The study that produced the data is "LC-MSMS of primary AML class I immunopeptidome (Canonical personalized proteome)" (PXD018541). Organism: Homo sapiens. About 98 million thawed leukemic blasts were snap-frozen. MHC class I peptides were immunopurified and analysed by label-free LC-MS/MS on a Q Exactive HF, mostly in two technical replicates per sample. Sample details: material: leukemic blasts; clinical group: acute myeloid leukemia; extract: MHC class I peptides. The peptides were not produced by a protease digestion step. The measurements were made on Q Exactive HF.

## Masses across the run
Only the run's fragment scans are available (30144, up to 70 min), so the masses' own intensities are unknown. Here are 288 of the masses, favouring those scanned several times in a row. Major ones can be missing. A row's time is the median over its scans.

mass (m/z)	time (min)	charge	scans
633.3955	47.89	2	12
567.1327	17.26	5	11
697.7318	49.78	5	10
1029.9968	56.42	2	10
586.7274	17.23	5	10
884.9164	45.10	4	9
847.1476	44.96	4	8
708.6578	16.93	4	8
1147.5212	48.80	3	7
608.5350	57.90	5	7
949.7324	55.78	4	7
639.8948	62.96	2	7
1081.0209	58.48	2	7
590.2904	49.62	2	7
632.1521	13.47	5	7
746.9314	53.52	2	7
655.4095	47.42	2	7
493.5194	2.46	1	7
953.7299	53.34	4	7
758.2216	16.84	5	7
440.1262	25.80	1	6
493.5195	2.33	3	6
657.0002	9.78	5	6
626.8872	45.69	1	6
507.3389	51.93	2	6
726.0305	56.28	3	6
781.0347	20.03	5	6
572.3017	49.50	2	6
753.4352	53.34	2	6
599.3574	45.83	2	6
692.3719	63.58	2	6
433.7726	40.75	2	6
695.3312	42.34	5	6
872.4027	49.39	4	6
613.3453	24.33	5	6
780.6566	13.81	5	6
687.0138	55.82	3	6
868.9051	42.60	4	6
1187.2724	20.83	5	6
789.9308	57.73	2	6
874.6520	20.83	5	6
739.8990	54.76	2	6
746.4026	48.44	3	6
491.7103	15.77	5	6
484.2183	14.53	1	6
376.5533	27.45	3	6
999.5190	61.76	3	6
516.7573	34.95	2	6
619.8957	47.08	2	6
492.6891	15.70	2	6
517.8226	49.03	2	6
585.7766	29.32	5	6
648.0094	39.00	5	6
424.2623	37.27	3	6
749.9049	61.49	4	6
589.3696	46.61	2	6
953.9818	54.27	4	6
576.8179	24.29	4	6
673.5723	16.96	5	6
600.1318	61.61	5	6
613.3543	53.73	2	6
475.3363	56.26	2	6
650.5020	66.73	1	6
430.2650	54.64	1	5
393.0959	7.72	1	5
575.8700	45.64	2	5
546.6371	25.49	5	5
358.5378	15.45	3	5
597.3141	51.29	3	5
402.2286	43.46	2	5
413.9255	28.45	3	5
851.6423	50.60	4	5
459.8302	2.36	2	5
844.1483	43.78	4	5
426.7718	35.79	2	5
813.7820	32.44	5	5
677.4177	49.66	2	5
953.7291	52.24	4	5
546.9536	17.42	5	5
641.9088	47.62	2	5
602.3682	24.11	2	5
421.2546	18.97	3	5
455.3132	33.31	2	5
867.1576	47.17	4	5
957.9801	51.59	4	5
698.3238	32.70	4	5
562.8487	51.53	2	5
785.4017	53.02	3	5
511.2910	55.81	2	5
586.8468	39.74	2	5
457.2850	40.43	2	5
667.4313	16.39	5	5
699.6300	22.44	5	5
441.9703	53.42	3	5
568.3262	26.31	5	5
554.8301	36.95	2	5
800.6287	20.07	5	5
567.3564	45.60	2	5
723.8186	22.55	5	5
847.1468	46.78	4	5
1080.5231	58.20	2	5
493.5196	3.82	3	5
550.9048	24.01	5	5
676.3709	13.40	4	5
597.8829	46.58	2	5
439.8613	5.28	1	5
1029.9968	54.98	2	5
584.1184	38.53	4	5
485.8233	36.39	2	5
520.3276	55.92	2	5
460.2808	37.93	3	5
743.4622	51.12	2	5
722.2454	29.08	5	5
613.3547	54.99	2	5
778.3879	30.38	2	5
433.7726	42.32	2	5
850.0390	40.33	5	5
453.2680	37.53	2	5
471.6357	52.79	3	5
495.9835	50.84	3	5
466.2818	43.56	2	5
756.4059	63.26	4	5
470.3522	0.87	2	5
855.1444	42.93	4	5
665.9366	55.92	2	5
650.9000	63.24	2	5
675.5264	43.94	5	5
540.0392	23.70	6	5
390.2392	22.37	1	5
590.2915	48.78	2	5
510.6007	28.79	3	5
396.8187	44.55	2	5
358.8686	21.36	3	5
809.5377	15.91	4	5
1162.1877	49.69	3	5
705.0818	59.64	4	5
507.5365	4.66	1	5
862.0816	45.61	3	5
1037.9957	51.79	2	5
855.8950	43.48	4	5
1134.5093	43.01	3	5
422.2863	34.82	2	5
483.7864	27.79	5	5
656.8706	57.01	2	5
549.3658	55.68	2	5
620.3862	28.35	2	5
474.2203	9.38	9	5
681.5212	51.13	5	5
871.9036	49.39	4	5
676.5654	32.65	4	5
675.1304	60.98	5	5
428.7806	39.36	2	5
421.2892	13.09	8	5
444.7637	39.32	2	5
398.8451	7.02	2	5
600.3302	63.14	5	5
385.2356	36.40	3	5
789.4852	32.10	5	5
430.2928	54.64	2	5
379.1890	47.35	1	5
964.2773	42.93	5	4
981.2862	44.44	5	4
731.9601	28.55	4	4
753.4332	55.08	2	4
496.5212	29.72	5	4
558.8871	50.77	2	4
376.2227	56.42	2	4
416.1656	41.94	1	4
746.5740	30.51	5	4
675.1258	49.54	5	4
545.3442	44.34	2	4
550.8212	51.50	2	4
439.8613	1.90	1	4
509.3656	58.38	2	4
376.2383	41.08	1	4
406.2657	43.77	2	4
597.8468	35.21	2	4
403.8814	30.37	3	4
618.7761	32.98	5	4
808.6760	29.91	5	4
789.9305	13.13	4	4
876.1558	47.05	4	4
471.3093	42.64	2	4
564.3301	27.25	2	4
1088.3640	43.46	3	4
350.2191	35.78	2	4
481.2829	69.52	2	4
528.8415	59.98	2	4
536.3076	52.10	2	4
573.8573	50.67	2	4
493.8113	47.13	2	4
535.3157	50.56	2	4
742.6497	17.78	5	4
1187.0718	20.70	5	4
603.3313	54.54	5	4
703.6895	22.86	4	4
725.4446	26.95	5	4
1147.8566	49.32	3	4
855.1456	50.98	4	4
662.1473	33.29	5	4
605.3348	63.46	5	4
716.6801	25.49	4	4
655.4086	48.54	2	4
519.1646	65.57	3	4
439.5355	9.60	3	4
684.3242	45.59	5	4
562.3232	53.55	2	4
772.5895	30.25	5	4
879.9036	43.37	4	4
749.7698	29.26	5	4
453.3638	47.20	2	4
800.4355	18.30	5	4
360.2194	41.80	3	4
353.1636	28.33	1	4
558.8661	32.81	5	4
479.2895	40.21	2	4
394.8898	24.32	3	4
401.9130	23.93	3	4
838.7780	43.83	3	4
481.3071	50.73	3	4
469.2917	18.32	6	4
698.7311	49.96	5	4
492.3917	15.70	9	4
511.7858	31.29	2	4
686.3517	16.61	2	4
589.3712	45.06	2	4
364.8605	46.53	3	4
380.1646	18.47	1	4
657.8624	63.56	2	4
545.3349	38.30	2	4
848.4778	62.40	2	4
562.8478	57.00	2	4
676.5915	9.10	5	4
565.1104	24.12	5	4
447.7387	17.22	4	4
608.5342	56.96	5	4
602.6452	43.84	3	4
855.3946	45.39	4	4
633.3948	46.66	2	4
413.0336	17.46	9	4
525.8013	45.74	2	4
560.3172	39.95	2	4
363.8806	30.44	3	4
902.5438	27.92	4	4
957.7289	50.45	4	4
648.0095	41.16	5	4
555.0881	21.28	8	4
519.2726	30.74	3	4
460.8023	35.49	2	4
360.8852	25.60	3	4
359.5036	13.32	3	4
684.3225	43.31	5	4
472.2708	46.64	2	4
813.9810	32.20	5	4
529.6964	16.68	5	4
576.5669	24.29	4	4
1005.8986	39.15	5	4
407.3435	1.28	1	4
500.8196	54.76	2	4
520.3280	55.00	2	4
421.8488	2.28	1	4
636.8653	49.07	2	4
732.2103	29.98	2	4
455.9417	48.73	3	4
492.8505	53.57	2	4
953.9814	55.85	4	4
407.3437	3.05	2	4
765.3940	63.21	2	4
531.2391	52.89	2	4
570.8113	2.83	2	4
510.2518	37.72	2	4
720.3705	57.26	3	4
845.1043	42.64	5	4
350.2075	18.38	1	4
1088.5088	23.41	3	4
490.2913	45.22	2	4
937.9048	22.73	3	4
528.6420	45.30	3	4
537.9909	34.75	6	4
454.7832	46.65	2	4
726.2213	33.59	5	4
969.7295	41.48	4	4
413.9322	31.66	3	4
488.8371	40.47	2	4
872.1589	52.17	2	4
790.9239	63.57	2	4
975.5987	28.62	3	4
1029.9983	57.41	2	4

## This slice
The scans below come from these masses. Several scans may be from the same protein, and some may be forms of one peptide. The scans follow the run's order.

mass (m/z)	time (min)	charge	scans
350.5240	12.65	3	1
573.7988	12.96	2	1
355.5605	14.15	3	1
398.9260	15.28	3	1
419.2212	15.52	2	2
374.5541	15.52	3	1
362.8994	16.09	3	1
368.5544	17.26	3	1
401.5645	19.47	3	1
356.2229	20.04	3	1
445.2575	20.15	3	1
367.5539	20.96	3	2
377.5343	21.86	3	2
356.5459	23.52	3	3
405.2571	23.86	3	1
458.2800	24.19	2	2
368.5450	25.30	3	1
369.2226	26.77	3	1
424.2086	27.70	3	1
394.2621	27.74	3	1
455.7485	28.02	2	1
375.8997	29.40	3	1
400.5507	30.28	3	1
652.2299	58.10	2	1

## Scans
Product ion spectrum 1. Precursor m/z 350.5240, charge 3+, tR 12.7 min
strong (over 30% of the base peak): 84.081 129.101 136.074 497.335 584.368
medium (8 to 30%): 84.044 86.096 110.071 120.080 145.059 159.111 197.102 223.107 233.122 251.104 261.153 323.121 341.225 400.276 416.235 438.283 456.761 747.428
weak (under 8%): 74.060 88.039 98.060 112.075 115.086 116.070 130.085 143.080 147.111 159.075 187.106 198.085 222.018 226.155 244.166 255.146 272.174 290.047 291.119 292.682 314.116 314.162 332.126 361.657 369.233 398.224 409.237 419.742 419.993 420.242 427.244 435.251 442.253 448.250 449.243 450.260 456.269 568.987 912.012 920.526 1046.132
Explained peaks:
* 74.060 = y1^2+
* 84.081 = Imm-K-NH3
* 129.101 = y1-H2O
* 130.085 = y1-NH3
* 136.074 = Imm-Y
* 145.059 = b2
* 147.111 = y1
* 198.085 = b3-H2O
* 292.682 = y5^2+
* 400.276 = y3
* 497.335 = y4
* 584.368 = y5
* 747.428 = y6
Call: GSASYSPPRK
Certainty: 0.99
Protein: Protein POLR1D, isoform 2 (POLR1D, P0DPB5)

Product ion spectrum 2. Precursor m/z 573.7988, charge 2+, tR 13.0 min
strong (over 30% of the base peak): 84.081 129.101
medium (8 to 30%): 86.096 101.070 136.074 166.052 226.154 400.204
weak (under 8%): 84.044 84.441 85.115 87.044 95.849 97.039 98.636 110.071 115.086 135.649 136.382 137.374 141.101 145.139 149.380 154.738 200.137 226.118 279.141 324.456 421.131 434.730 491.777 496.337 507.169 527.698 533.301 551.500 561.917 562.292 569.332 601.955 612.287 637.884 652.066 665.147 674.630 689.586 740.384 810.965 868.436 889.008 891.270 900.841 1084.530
Explained peaks:
* 84.044 = Imm-Q-NH3
* 84.081 = Imm-K-NH3
* 86.096 = Imm-L/I
* 101.070 = Imm-Q
* 166.052 = y1
* 279.141 = y2
* 400.204 = b3
* 434.730 = b7^2+
* 612.287 = b5
* 740.384 = b6
* 868.436 = b7
Call: RQDPDKQLM(ox)
Certainty: 0.99
Protein: E3 ubiquitin-protein ligase UHRF1 (UHRF1, Q96T88)

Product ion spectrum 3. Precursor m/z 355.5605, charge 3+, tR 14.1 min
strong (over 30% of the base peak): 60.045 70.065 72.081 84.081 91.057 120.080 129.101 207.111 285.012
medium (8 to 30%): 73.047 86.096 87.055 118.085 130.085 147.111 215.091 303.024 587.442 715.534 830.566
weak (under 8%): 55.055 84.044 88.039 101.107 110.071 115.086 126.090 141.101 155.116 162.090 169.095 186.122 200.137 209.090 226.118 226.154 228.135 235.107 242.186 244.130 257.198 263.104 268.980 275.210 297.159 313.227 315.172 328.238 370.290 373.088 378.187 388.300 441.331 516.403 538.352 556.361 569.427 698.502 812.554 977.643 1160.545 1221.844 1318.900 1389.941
Explained peaks:
* 60.045 = a1
* 84.081 = Imm-K-NH3
* 86.096 = Imm-L/I
* 88.039 = Imm-D
* 101.107 = Imm-K
* 120.080 = Imm-F
* 130.085 = y1-NH3
* 147.111 = y1
* 207.111 = a2
* 235.107 = b2
* 257.198 = y2-H2O
* 275.210 = y2
* 313.227 = internal-AKL
* 315.172 = internal-DKA
* 328.238 = internal-KAK
* 370.290 = y3-H2O
* 388.300 = y3
* 441.331 = internal-KAKL
* 516.403 = y4
* 587.442 = y5
* 698.502 = y6-NH3
* 715.534 = y6
* 812.554 = y7-H2O
* 830.566 = y7
* 977.643 = y8
Call: SFDKAKLKK
Certainty: 0.99
Protein: Thymosin beta-10 (TMSB10, P63313)

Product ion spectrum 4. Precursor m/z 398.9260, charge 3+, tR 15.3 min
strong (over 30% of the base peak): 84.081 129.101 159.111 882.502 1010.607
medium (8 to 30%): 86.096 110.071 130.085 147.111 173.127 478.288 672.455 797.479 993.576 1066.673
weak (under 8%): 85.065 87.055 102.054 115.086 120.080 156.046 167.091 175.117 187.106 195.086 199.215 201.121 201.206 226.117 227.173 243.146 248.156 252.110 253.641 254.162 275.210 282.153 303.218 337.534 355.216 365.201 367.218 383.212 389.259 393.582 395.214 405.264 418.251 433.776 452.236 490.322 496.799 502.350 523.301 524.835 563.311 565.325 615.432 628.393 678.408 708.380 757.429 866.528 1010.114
Explained peaks:
* 84.081 = Imm-K-NH3
* 86.096 = Imm-L/I
* 87.055 = Imm-N
* 110.071 = Imm-H
* 130.085 = y1-NH3
* 147.111 = y1
* 253.641 = b5-NH3^2+
* 275.210 = y2
* 282.153 = b6-NH3^2+
* 389.259 = y3
* 405.264 = y7^2+
* 433.776 = y8^2+
* 490.322 = y9^2+
* 502.350 = y4
* 523.301 = b5
* 524.835 = b10^2+
* 563.311 = b6-NH3
* 615.432 = y5
* 672.455 = y6
* 866.528 = y8
* 1066.673 = y10
Call: KSLGHGLINKK
Certainty: 0.99
Protein: WD repeat-containing protein 36 (WDR36, Q8NI36)

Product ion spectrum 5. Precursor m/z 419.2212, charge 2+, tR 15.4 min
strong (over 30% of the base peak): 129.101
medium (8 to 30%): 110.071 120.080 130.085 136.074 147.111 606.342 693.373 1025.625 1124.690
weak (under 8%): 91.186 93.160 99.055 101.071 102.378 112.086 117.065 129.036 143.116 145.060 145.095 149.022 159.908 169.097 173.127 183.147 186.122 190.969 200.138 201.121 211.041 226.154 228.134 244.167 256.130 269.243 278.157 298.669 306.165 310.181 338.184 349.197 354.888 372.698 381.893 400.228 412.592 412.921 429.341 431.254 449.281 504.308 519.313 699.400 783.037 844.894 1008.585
Explained peaks:
* 117.065 = a2
* 129.101 = y1-H2O
* 130.085 = y1-NH3
* 145.060 = b2
* 147.111 = y1
* 278.157 = y2
* 338.184 = y7-H2O^2+
* 349.197 = y3
* 519.313 = y5
* 606.342 = y6
* 693.373 = y7
Call: GSSSVAAMK
Certainty: 0.99
Protein: Guanine nucleotide-binding protein G(I)/G(S)/G(O) subunit gamma-5 (GNG5, P63218)

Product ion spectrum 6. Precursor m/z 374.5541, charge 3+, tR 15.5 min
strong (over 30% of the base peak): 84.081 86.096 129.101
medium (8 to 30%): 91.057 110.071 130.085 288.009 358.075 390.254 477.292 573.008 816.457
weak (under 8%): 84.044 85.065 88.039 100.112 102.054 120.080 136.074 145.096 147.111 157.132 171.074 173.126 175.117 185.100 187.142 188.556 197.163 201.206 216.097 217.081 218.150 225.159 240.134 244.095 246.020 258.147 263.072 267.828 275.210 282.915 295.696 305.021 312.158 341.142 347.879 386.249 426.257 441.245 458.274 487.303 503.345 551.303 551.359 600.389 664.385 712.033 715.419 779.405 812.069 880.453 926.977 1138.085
Explained peaks:
* 84.044 = Imm-E-H2O
* 84.081 = Imm-K-NH3
* 86.096 = Imm-L/I
* 88.039 = Imm-D
* 102.054 = Imm-E
* 129.101 = y1-H2O
* 130.085 = y1-NH3
* 147.111 = y1
* 225.159 = b2-NH3
* 275.210 = y2
* 386.249 = y3-H2O
* 441.245 = b4-NH3
* 458.274 = b4
* 551.303 = y4
* 664.385 = y5
* 779.405 = y6
* 816.457 = y7-CH4SO
* 880.453 = y7
Call: KITDLM(ox)EKK
Certainty: 0.99
Protein: Myeloid cell nuclear differentiation antigen (MNDA, P41218)

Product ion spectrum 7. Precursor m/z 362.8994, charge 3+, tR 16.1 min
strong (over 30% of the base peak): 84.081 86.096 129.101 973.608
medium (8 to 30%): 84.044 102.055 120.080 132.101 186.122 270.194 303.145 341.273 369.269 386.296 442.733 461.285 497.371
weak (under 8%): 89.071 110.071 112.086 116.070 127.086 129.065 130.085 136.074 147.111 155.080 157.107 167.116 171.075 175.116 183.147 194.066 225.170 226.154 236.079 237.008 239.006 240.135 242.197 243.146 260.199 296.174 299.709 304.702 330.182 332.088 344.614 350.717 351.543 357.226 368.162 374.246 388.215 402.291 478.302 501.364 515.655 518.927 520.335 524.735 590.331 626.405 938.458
Explained peaks:
* 84.044 = Imm-E-H2O
* 84.081 = Imm-K-NH3
* 86.096 = Imm-L/I
* 102.055 = Imm-E
* 112.086 = Imm-R-NH3
* 127.086 = b2-NH3^2+
* 132.101 = y1
* 242.197 = a2
* 243.146 = internal-GGK
* 260.199 = y2
* 270.194 = b2
* 304.702 = b5-H2O^2+
* 330.182 = internal-SGGK
* 341.273 = a3
* 350.717 = y7-H2O^2+
* 357.226 = b6^2+
* 369.269 = b3
* 374.246 = y4
* 461.285 = y5
* 478.302 = b9^2+
* 497.371 = b4
* 590.331 = y6
* 626.405 = b5
Call: RIVKESGGKL
Certainty: 0.99
Protein: Bromodomain-containing protein 7 (BRD7, Q9NPI1)

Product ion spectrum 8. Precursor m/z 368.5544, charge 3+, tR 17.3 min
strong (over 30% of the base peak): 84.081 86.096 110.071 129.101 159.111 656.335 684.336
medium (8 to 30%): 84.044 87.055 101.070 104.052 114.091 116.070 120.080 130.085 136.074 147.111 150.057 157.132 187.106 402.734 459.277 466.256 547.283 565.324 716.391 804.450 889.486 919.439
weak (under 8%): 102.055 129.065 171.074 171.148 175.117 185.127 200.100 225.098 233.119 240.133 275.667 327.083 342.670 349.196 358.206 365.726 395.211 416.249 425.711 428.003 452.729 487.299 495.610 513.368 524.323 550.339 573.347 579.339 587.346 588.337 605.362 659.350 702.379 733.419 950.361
Explained peaks:
* 84.044 = Imm-Q-NH3
* 84.081 = Imm-K-NH3
* 86.096 = Imm-L/I
* 101.070 = Imm-Q
* 104.052 = Imm-M
* 129.101 = y1-H2O
* 130.085 = y1-NH3
* 147.111 = y1
* 159.111 = a2
* 187.106 = b2
* 349.196 = y3
* 402.734 = y7^2+
* 459.277 = y8^2+
* 588.337 = y5-NH3
* 605.362 = y5
* 716.391 = y6-NH3
* 733.419 = y6
* 804.450 = y7
Call: SVIAQQKAMK
Certainty: 0.99
Protein: Cleavage and polyadenylation specificity factor subunit 2 (CPSF2, Q9P2I0)

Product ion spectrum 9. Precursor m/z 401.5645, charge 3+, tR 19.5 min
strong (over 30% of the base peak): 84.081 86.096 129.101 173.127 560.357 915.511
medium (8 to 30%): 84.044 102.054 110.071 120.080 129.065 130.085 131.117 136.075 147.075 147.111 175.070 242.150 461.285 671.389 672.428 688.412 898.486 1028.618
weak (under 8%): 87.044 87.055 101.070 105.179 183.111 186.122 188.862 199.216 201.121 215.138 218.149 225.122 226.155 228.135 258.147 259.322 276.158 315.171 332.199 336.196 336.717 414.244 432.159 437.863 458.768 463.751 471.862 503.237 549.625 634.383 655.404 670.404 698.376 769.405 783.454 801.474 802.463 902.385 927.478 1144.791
Explained peaks:
* 84.044 = Imm-E-H2O
* 84.081 = Imm-K-NH3
* 86.096 = Imm-L/I
* 87.055 = Imm-N
* 101.070 = y2-NH3^2+
* 102.054 = Imm-E
* 129.101 = y1-H2O
* 130.085 = y1-NH3
* 147.075 = a2
* 147.111 = y1
* 175.070 = b2
* 201.121 = y2-NH3
* 218.149 = y2
* 228.135 = internal-IN
* 315.171 = y3-NH3
* 332.199 = y3
* 336.717 = y6^2+
* 655.404 = y6-NH3
* 672.428 = y6
* 783.454 = y7-H2O
* 801.474 = y7
* 898.486 = y8-NH3
* 915.511 = y8
* 1028.618 = y9
Call: SSINEARINAK
Certainty: 0.99
Protein: Programmed cell death protein 4 (PDCD4, Q53EL6)

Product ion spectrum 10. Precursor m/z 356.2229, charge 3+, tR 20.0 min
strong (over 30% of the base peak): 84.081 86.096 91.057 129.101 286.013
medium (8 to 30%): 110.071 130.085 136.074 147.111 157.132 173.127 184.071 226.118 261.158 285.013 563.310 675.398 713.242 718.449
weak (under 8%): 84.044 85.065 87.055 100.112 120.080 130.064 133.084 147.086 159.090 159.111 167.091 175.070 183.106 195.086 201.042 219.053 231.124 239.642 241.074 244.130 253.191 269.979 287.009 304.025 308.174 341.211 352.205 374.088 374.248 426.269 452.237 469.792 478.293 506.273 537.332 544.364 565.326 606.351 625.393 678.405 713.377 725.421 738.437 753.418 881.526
Relative to scan 4, this peptide measures about 128.11 Da lighter. Shared peaks include scan 4's y1. Shifted by that mass, divided by the ion's charge: that scan's y3 to 261.158 (y2 here), y4 to 374.248 (y3 here), y7^2+ to 341.211 (y6^2+ here), y9^2+ to 426.269 (y8^2+ here).
Explained peaks:
* 84.081 = Imm-K-NH3
* 86.096 = Imm-L/I
* 87.055 = Imm-N
* 110.071 = Imm-H
* 130.085 = y1-NH3
* 147.111 = y1
* 244.130 = y2-NH3
* 261.158 = y2
* 308.174 = internal-LGH
* 341.211 = y6^2+
* 374.248 = y3
* 426.269 = y8^2+
* 469.792 = y9^2+
* 506.273 = b5-NH3
* 544.364 = y5
* 563.310 = b6-NH3
* 675.398 = b7-H2O
* 738.437 = y7
Call: KSLGHGLINK
Certainty: 0.99
Protein: WD repeat-containing protein 36 (WDR36, Q8NI36)

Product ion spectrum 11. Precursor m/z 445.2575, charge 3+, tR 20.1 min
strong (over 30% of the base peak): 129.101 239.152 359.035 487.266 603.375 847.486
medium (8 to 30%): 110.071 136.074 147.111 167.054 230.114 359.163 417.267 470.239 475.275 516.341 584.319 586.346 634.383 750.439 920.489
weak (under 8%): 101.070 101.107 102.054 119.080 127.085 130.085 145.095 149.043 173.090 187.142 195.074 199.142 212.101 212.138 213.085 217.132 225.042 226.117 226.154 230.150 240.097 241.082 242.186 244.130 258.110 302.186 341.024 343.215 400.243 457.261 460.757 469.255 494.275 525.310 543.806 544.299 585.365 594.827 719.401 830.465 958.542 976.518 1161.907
Explained peaks:
* 101.070 = Imm-Q
* 101.107 = a1
* 102.054 = Imm-E
* 129.101 = y1-H2O
* 130.085 = y1-NH3
* 147.111 = y1
* 212.138 = b2-H2O
* 230.114 = internal-TQ
* 230.150 = b2
* 240.097 = internal-QE-H2O
* 244.130 = b4^2+
* 258.110 = internal-QE
* 302.186 = y5^2+
* 343.215 = internal-SVR
* 359.163 = internal-TQE
* 400.243 = y3-NH3
* 417.267 = y3
* 457.261 = internal-SVRN
* 469.255 = b4-H2O
* 470.239 = b4-NH3
* 487.266 = b4
* 516.341 = y4
* 543.806 = y9-H2O^2+
* 544.299 = y9-NH3^2+
* 584.319 = b5
* 585.365 = y5-H2O
* 586.346 = y5-NH3
* 594.827 = y10-NH3^2+
* 603.375 = y5
* 750.439 = y6
* 830.465 = y7-NH3
* 847.486 = y7
* 958.542 = y8-H2O
* 976.518 = y8
Call: KTQEPFSVRNK
Certainty: 0.99
Protein: mRNA-capping enzyme (RNGTT, O60942)

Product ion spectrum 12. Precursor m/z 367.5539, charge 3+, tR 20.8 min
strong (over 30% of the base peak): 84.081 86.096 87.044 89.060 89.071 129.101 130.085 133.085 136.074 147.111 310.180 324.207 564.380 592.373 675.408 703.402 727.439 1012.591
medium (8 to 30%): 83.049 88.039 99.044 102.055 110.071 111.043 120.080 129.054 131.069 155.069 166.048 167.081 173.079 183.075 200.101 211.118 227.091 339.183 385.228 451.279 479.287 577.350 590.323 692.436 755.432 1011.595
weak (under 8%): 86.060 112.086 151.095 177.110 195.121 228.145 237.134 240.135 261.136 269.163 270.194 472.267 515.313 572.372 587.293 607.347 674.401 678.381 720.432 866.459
Explained peaks:
* 84.081 = Imm-K-NH3
* 86.096 = Imm-L/I
* 112.086 = Imm-R-NH3
* 130.085 = y1-NH3
* 136.074 = Imm-Y
* 147.111 = y1
* 183.075 = b2-NH3
* 200.101 = b2
* 310.180 = y2
* 451.279 = y8^2+
* 515.313 = y9^2+
* 577.350 = y5
* 674.401 = y6
* 678.381 = b7
* 1012.591 = y9-NH3
Call: AQARPPGIYK
Certainty: 0.99
Protein: mRNA-capping enzyme (RNGTT, O60942)

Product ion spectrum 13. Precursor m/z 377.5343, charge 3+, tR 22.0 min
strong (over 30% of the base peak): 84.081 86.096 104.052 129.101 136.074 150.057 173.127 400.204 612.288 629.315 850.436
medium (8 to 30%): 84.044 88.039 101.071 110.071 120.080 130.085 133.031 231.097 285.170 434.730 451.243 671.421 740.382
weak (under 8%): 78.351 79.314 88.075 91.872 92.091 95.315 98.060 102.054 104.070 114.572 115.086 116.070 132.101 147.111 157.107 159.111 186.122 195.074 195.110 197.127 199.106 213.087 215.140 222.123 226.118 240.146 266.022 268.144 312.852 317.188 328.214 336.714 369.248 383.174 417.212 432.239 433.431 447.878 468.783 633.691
Against scan 2, the neutral mass is about 16.00 Da lighter. Recurring here: that scan's b3, b5, b6 and b7^2+.
Explained peaks:
* 84.044 = Imm-Q-NH3
* 84.081 = Imm-K-NH3
* 86.096 = Imm-L/I
* 88.039 = Imm-D
* 101.071 = Imm-Q
* 104.052 = Imm-M
* 150.057 = y1
* 268.144 = b2-NH3
* 285.170 = b2
* 383.174 = b3-NH3
* 400.204 = b3
* 434.730 = b7^2+
* 612.288 = b5
* 740.382 = b6
* 850.436 = b7-H2O
Call: RQDPDKQLM
Certainty: 0.99
Protein: E3 ubiquitin-protein ligase UHRF1 (UHRF1, Q96T88)

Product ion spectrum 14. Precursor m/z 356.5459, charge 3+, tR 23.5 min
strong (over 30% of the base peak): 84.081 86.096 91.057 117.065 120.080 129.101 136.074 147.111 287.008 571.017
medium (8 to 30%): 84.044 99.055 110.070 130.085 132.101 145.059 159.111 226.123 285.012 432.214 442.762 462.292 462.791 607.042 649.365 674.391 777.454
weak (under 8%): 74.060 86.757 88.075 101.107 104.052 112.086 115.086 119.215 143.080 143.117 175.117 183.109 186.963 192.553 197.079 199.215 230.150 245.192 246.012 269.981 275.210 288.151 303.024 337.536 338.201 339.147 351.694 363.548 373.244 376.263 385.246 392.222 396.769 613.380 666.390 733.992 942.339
Explained peaks:
* 74.060 = y1^2+
* 84.081 = Imm-K-NH3
* 86.096 = Imm-L/I
* 101.107 = Imm-K
* 104.052 = Imm-M
* 112.086 = Imm-R-NH3
* 117.065 = a2
* 120.080 = Imm-F
* 129.101 = y1-H2O
* 130.085 = y1-NH3
* 145.059 = b2
* 147.111 = y1
* 275.210 = y2
* 337.536 = y8^3+
* 376.263 = y3
* 396.769 = y6^2+
* 432.214 = b4
* 462.292 = y7^2+
Call: GSMRIFTKK
Certainty: 0.99
Protein: Ubiquitin carboxyl-terminal hydrolase 39 (USP39, Q53GS9)

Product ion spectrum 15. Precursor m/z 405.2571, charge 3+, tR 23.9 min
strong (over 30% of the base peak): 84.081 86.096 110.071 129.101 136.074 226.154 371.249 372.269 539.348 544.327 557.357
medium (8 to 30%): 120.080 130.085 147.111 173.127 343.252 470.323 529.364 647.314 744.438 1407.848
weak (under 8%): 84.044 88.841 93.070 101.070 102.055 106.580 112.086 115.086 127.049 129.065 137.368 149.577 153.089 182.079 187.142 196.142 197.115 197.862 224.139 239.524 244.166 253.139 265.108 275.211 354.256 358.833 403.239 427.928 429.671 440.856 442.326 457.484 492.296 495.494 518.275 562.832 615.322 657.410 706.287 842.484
Explained peaks:
* 84.081 = Imm-K-NH3
* 86.096 = Imm-L/I
* 112.086 = Imm-R-NH3
* 130.085 = y1-NH3
* 147.111 = y1
* 275.211 = y2
* 343.252 = a3
* 354.256 = y3-H2O
* 371.249 = b3
* 372.269 = y3
* 442.326 = a4
* 470.323 = b4
* 529.364 = a5
* 539.348 = b5-H2O
* 544.327 = y5
* 557.357 = b5
* 657.410 = y6
* 744.438 = y7
* 842.484 = b8
Call: RTIVSIGDPKK
Certainty: 0.99
Protein: Serine/threonine-protein kinase PAK 2 (PAK2, Q13177)

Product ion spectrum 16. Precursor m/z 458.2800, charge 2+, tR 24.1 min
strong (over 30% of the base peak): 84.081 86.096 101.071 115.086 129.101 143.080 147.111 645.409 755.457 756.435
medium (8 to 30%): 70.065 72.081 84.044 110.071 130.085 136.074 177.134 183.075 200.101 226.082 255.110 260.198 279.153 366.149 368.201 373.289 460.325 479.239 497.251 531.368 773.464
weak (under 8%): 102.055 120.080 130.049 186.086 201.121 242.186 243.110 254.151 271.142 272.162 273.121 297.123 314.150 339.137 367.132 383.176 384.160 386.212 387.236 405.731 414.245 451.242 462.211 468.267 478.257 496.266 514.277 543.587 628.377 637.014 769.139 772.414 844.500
Explained peaks:
* 84.044 = Imm-Q-NH3
* 84.081 = Imm-K-NH3
* 86.096 = Imm-L/I
* 101.071 = Imm-Q
* 115.086 = a2
* 129.101 = y1-H2O
* 130.085 = y1-NH3
* 143.080 = b2
* 147.111 = y1
* 242.186 = y2-H2O
* 243.110 = internal-QN
* 254.151 = internal-ASL-H2O
* 255.110 = internal-NAS-H2O
* 260.198 = y2
* 271.142 = b3
* 272.162 = internal-ASL
* 273.121 = internal-NAS
* 314.150 = internal-AQN
* 373.289 = y3
* 386.212 = internal-NASL
* 387.236 = y7^2+
* 414.245 = y8-NH3^2+
* 460.325 = y4
* 531.368 = y5
* 628.377 = y6-NH3
* 645.409 = y6
* 755.457 = y7-H2O
* 756.435 = y7-NH3
* 773.464 = y7
* 844.500 = y8
Call: AAQNASLLK
Certainty: 0.99
Protein: C-type lectin domain family 12 member A (CLEC12A, Q5QGZ9)

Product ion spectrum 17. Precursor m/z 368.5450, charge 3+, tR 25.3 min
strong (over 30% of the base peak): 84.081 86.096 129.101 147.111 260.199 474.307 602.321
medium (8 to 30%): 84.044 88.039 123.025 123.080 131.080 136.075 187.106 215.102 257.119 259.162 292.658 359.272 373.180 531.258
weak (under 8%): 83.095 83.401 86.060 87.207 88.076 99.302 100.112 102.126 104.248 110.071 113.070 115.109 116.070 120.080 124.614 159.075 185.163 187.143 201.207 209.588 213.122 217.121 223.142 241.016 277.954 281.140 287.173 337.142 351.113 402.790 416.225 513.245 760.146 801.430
Explained peaks:
* 84.044 = Imm-E-H2O
* 84.081 = Imm-K-NH3
* 86.096 = Imm-L/I
* 88.039 = Imm-D
* 129.101 = y1-H2O
* 131.080 = a2
* 147.111 = y1
* 159.075 = b2
* 257.119 = b5-H2O^2+
* 260.199 = y2
* 287.173 = b3
* 359.272 = y3
* 373.180 = b7^2+
* 416.225 = b4
* 474.307 = y4
* 513.245 = b5-H2O
* 531.258 = b5
Call: GTKEDVDVLK
Certainty: 0.99
Protein: Replication termination factor 2 (RTF2, Q9BY42)

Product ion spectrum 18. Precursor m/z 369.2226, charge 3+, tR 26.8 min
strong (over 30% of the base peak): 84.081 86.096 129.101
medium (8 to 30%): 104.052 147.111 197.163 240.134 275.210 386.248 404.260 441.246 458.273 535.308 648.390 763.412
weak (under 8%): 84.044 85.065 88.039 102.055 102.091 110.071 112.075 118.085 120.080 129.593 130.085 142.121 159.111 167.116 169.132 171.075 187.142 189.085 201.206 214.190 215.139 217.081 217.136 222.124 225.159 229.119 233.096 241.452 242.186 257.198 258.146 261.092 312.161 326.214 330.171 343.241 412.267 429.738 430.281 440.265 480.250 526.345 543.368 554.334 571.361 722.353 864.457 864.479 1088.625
Compared with scan 6, this peptide measures about 15.99 Da lighter. The peaks in common include scan 6's b4, y1 and y2. Moved by the same mass: that scan's y4 to 535.308, y5 to 648.390, y6 to 763.412, y7 to 864.457.
Explained peaks:
* 84.044 = Imm-E-H2O
* 84.081 = Imm-K-NH3
* 86.096 = Imm-L/I
* 88.039 = Imm-D
* 102.055 = Imm-E
* 104.052 = Imm-M
* 129.101 = y1-H2O
* 129.593 = y2-NH3^2+
* 130.085 = y1-NH3
* 147.111 = y1
* 214.190 = a2
* 215.139 = internal-IT
* 217.081 = internal-TD
* 225.159 = b2-NH3
* 229.119 = internal-DL
* 233.096 = internal-ME-CO
* 240.134 = internal-EK-H2O
* 242.186 = b2
* 257.198 = y2-H2O
* 258.146 = internal-EK
* 261.092 = internal-ME
* 275.210 = y2
* 312.161 = internal-ITD-H2O
* 326.214 = b3-NH3
* 330.171 = internal-ITD
* 343.241 = b3
* 386.248 = y3-H2O
* 404.260 = y3
* 440.265 = b4-H2O
* 441.246 = b4-NH3
* 458.273 = b4
* 480.250 = b8^2+
* 535.308 = y4
* 554.334 = b5-NH3
* 571.361 = b5
* 648.390 = y5
* 763.412 = y6
* 864.457 = y7
Call: KITDLMEKK
Certainty: 0.99
Protein: Myeloid cell nuclear differentiation antigen (MNDA, P41218)

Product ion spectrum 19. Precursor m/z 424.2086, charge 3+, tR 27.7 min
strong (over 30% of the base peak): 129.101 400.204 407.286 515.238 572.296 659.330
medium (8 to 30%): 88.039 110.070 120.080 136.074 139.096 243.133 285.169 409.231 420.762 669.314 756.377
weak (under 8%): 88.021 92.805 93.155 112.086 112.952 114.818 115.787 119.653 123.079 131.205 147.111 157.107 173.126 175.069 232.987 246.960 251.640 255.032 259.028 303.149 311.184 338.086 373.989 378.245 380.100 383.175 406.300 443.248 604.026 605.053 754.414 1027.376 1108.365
Explained peaks:
* 88.039 = Imm-D
* 120.080 = Imm-F
* 136.074 = Imm-Y
* 285.169 = b2
* 383.175 = b3-NH3
* 400.204 = b3
* 409.231 = y3
* 515.238 = b4
* 572.296 = y4
* 659.330 = y5
* 756.377 = y6
Call: RQDDPSYRSF
Certainty: 0.99
Protein: Catenin beta-1 (CTNNB1, P35222)

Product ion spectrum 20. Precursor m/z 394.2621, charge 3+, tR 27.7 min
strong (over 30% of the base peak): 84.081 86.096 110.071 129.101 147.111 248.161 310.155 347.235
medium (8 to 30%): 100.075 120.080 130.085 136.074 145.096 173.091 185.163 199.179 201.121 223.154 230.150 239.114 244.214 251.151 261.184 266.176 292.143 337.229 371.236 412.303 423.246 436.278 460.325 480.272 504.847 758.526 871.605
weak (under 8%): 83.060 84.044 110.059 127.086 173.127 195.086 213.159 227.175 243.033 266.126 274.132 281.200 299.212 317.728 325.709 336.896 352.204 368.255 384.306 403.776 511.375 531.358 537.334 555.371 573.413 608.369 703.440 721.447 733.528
Explained peaks:
* 84.081 = Imm-K-NH3
* 86.096 = Imm-L/I
* 110.071 = Imm-H
* 129.101 = y1-H2O
* 130.085 = y1-NH3
* 145.096 = a2
* 147.111 = y1
* 173.091 = b2
* 230.150 = y2-H2O
* 239.114 = internal-TH
* 248.161 = y2
* 251.151 = internal-HI
* 292.143 = b3-H2O
* 299.212 = internal-IGK
* 310.155 = b3
* 336.896 = y9^3+
* 347.235 = y3
* 352.204 = b7-H2O^2+
* 371.236 = y7-NH3^2+
* 412.303 = internal-IGKL
* 423.246 = b4
* 436.278 = internal-HIGK
* 460.325 = y4
* 480.272 = b5
* 504.847 = y9^2+
* 555.371 = y10^2+
* 573.413 = y5
* 608.369 = b6
* 703.440 = b7-H2O
* 721.447 = b7
* 758.526 = y7
* 871.605 = y8
Call: ATHIGKLIVTK
Certainty: 0.99
Protein: Coagulation factor XIII A chain (F13A1, P00488)

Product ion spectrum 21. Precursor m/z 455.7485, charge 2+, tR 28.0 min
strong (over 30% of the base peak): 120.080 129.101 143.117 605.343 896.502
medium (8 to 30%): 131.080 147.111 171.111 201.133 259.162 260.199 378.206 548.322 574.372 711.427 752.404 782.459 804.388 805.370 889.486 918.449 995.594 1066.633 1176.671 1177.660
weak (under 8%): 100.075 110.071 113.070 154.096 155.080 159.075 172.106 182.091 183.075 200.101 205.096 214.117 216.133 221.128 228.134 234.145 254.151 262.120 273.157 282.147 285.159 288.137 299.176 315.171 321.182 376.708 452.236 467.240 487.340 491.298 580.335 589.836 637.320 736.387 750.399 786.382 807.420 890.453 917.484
Explained peaks:
* 120.080 = Imm-F
* 131.080 = a2
* 159.075 = b2
* 216.133 = y2-H2O
* 228.134 = internal-GGL
* 234.145 = y2
* 262.120 = internal-FGG
* 273.157 = internal-GSK
* 285.159 = internal-GGLG
* 288.137 = b3-H2O
* 315.171 = internal-GLGS
* 321.182 = y3
* 376.708 = y8^2+
* 378.206 = y4
* 491.298 = y5
* 548.322 = y6
* 605.343 = y7
* 752.404 = y8
Call: GTFGGLGSKS
Certainty: 0.99
Protein: Neuroblast differentiation-associated protein AHNAK (AHNAK, Q09666)

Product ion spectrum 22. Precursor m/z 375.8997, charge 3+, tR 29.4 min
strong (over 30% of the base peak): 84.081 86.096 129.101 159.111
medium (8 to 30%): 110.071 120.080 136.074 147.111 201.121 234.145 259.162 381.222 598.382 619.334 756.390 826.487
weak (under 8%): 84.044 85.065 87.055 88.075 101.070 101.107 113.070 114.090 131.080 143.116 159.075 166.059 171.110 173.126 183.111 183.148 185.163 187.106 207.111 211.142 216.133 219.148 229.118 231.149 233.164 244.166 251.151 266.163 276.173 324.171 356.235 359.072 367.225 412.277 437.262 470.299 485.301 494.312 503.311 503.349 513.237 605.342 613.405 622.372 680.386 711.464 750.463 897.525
Explained peaks:
* 84.081 = Imm-K-NH3
* 86.096 = Imm-L/I
* 101.107 = Imm-K
* 110.071 = Imm-H
* 129.101 = y1-H2O
* 147.111 = y1
* 159.111 = a2
* 187.106 = b2
* 276.173 = y7^3+
* 324.171 = internal-SVH
* 356.235 = y6^2+
* 412.277 = y3
* 437.262 = internal-LSVH
* 470.299 = y8^2+
* 494.312 = y4-NH3
* 598.382 = y5
* 711.464 = y6
* 826.487 = y7
Call: SVLDLSVHKK
Certainty: 0.99
Protein: PR domain zinc finger protein 2 (PRDM2, Q13029)

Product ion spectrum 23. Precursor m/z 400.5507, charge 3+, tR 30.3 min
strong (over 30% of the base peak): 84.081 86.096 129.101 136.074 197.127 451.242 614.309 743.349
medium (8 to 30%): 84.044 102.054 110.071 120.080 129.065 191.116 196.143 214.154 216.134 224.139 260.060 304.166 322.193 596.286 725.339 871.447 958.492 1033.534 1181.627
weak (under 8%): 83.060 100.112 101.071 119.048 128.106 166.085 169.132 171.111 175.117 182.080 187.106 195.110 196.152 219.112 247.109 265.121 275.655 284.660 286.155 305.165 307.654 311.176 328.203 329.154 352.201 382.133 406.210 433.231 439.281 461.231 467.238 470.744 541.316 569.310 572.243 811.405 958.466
Explained peaks:
* 84.044 = Imm-E-H2O
* 84.081 = Imm-K-NH3
* 86.096 = Imm-L/I
* 101.071 = a1
* 102.054 = Imm-E
* 120.080 = Imm-F
* 136.074 = Imm-Y
* 166.085 = y1
* 214.154 = a2
* 216.134 = internal-SK
* 224.139 = b2-H2O
* 284.660 = b5-H2O^2+
* 286.155 = internal-ER
* 305.165 = y2-NH3
* 307.654 = y4^2+
* 311.176 = b3-H2O
* 322.193 = y2
* 433.231 = y3-H2O
* 439.281 = b4-H2O
* 451.242 = y3
* 470.744 = y7-H2O^2+
* 569.310 = b5-NH3
* 596.286 = y4-H2O
* 614.309 = y4
* 725.339 = y5-H2O
* 743.349 = y5
* 871.447 = y6
* 958.466 = y7
Call: QISKEYERF
Certainty: 0.99
Protein: ATP-dependent RNA helicase DDX39A (DDX39A, O00148) (or a close relative)

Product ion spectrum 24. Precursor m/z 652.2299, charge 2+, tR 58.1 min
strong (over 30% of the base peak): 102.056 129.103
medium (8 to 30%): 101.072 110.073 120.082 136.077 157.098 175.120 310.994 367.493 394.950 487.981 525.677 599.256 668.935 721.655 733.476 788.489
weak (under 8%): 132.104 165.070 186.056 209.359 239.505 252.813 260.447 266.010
Explained peaks: nothing assigned
Call: no confident match

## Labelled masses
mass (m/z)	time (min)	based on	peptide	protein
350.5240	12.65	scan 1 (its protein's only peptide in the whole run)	GSASYSPPRK	POLR1D (rests on one peptide)
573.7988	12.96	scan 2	RQDPDKQLM(ox)	UHRF1
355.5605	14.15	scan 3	SFDKAKLKK	TMSB10
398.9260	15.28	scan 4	KSLGHGLINKK	WDR36
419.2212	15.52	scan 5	GSSSVAAMK	GNG5
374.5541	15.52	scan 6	KITDLM(ox)EKK	MNDA
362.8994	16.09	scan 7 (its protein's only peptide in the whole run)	RIVKESGGKL	BRD7 (rests on one peptide)
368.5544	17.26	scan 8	SVIAQQKAMK	CPSF2
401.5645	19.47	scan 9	SSINEARINAK	PDCD4
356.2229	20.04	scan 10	KSLGHGLINK	WDR36
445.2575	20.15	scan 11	KTQEPFSVRNK	RNGTT
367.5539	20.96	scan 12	AQARPPGIYK	RNGTT
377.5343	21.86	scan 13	RQDPDKQLM	UHRF1
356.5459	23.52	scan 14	GSMRIFTKK	USP39
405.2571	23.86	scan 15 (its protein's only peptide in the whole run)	RTIVSIGDPKK	PAK2 (rests on one peptide)
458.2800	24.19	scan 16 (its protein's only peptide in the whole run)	AAQNASLLK	CLEC12A (rests on one peptide)
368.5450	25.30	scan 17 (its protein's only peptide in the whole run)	GTKEDVDVLK	RTF2 (rests on one peptide)
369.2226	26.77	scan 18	KITDLMEKK	MNDA
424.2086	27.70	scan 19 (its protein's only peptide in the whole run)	RQDDPSYRSF	CTNNB1 (rests on one peptide)
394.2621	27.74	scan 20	ATHIGKLIVTK	F13A1
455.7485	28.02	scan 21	GTFGGLGSKS	AHNAK
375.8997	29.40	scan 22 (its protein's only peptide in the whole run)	SVLDLSVHKK	PRDM2 (rests on one peptide)
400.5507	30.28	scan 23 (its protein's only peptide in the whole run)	QISKEYERF	DDX39A (or a close relative) (rests on one peptide)
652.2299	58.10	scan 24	unknown	-

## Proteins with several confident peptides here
- Scans 4 and 10: 2 peptides of WD repeat-containing protein 36 (WDR36, Q8NI36). These scans cover residues 360-370 of its 895 residues.
- Scans 11 and 12: 2 peptides of mRNA-capping enzyme (RNGTT, O60942). These scans cover residues 157-166 and 403-413 of its 597 residues.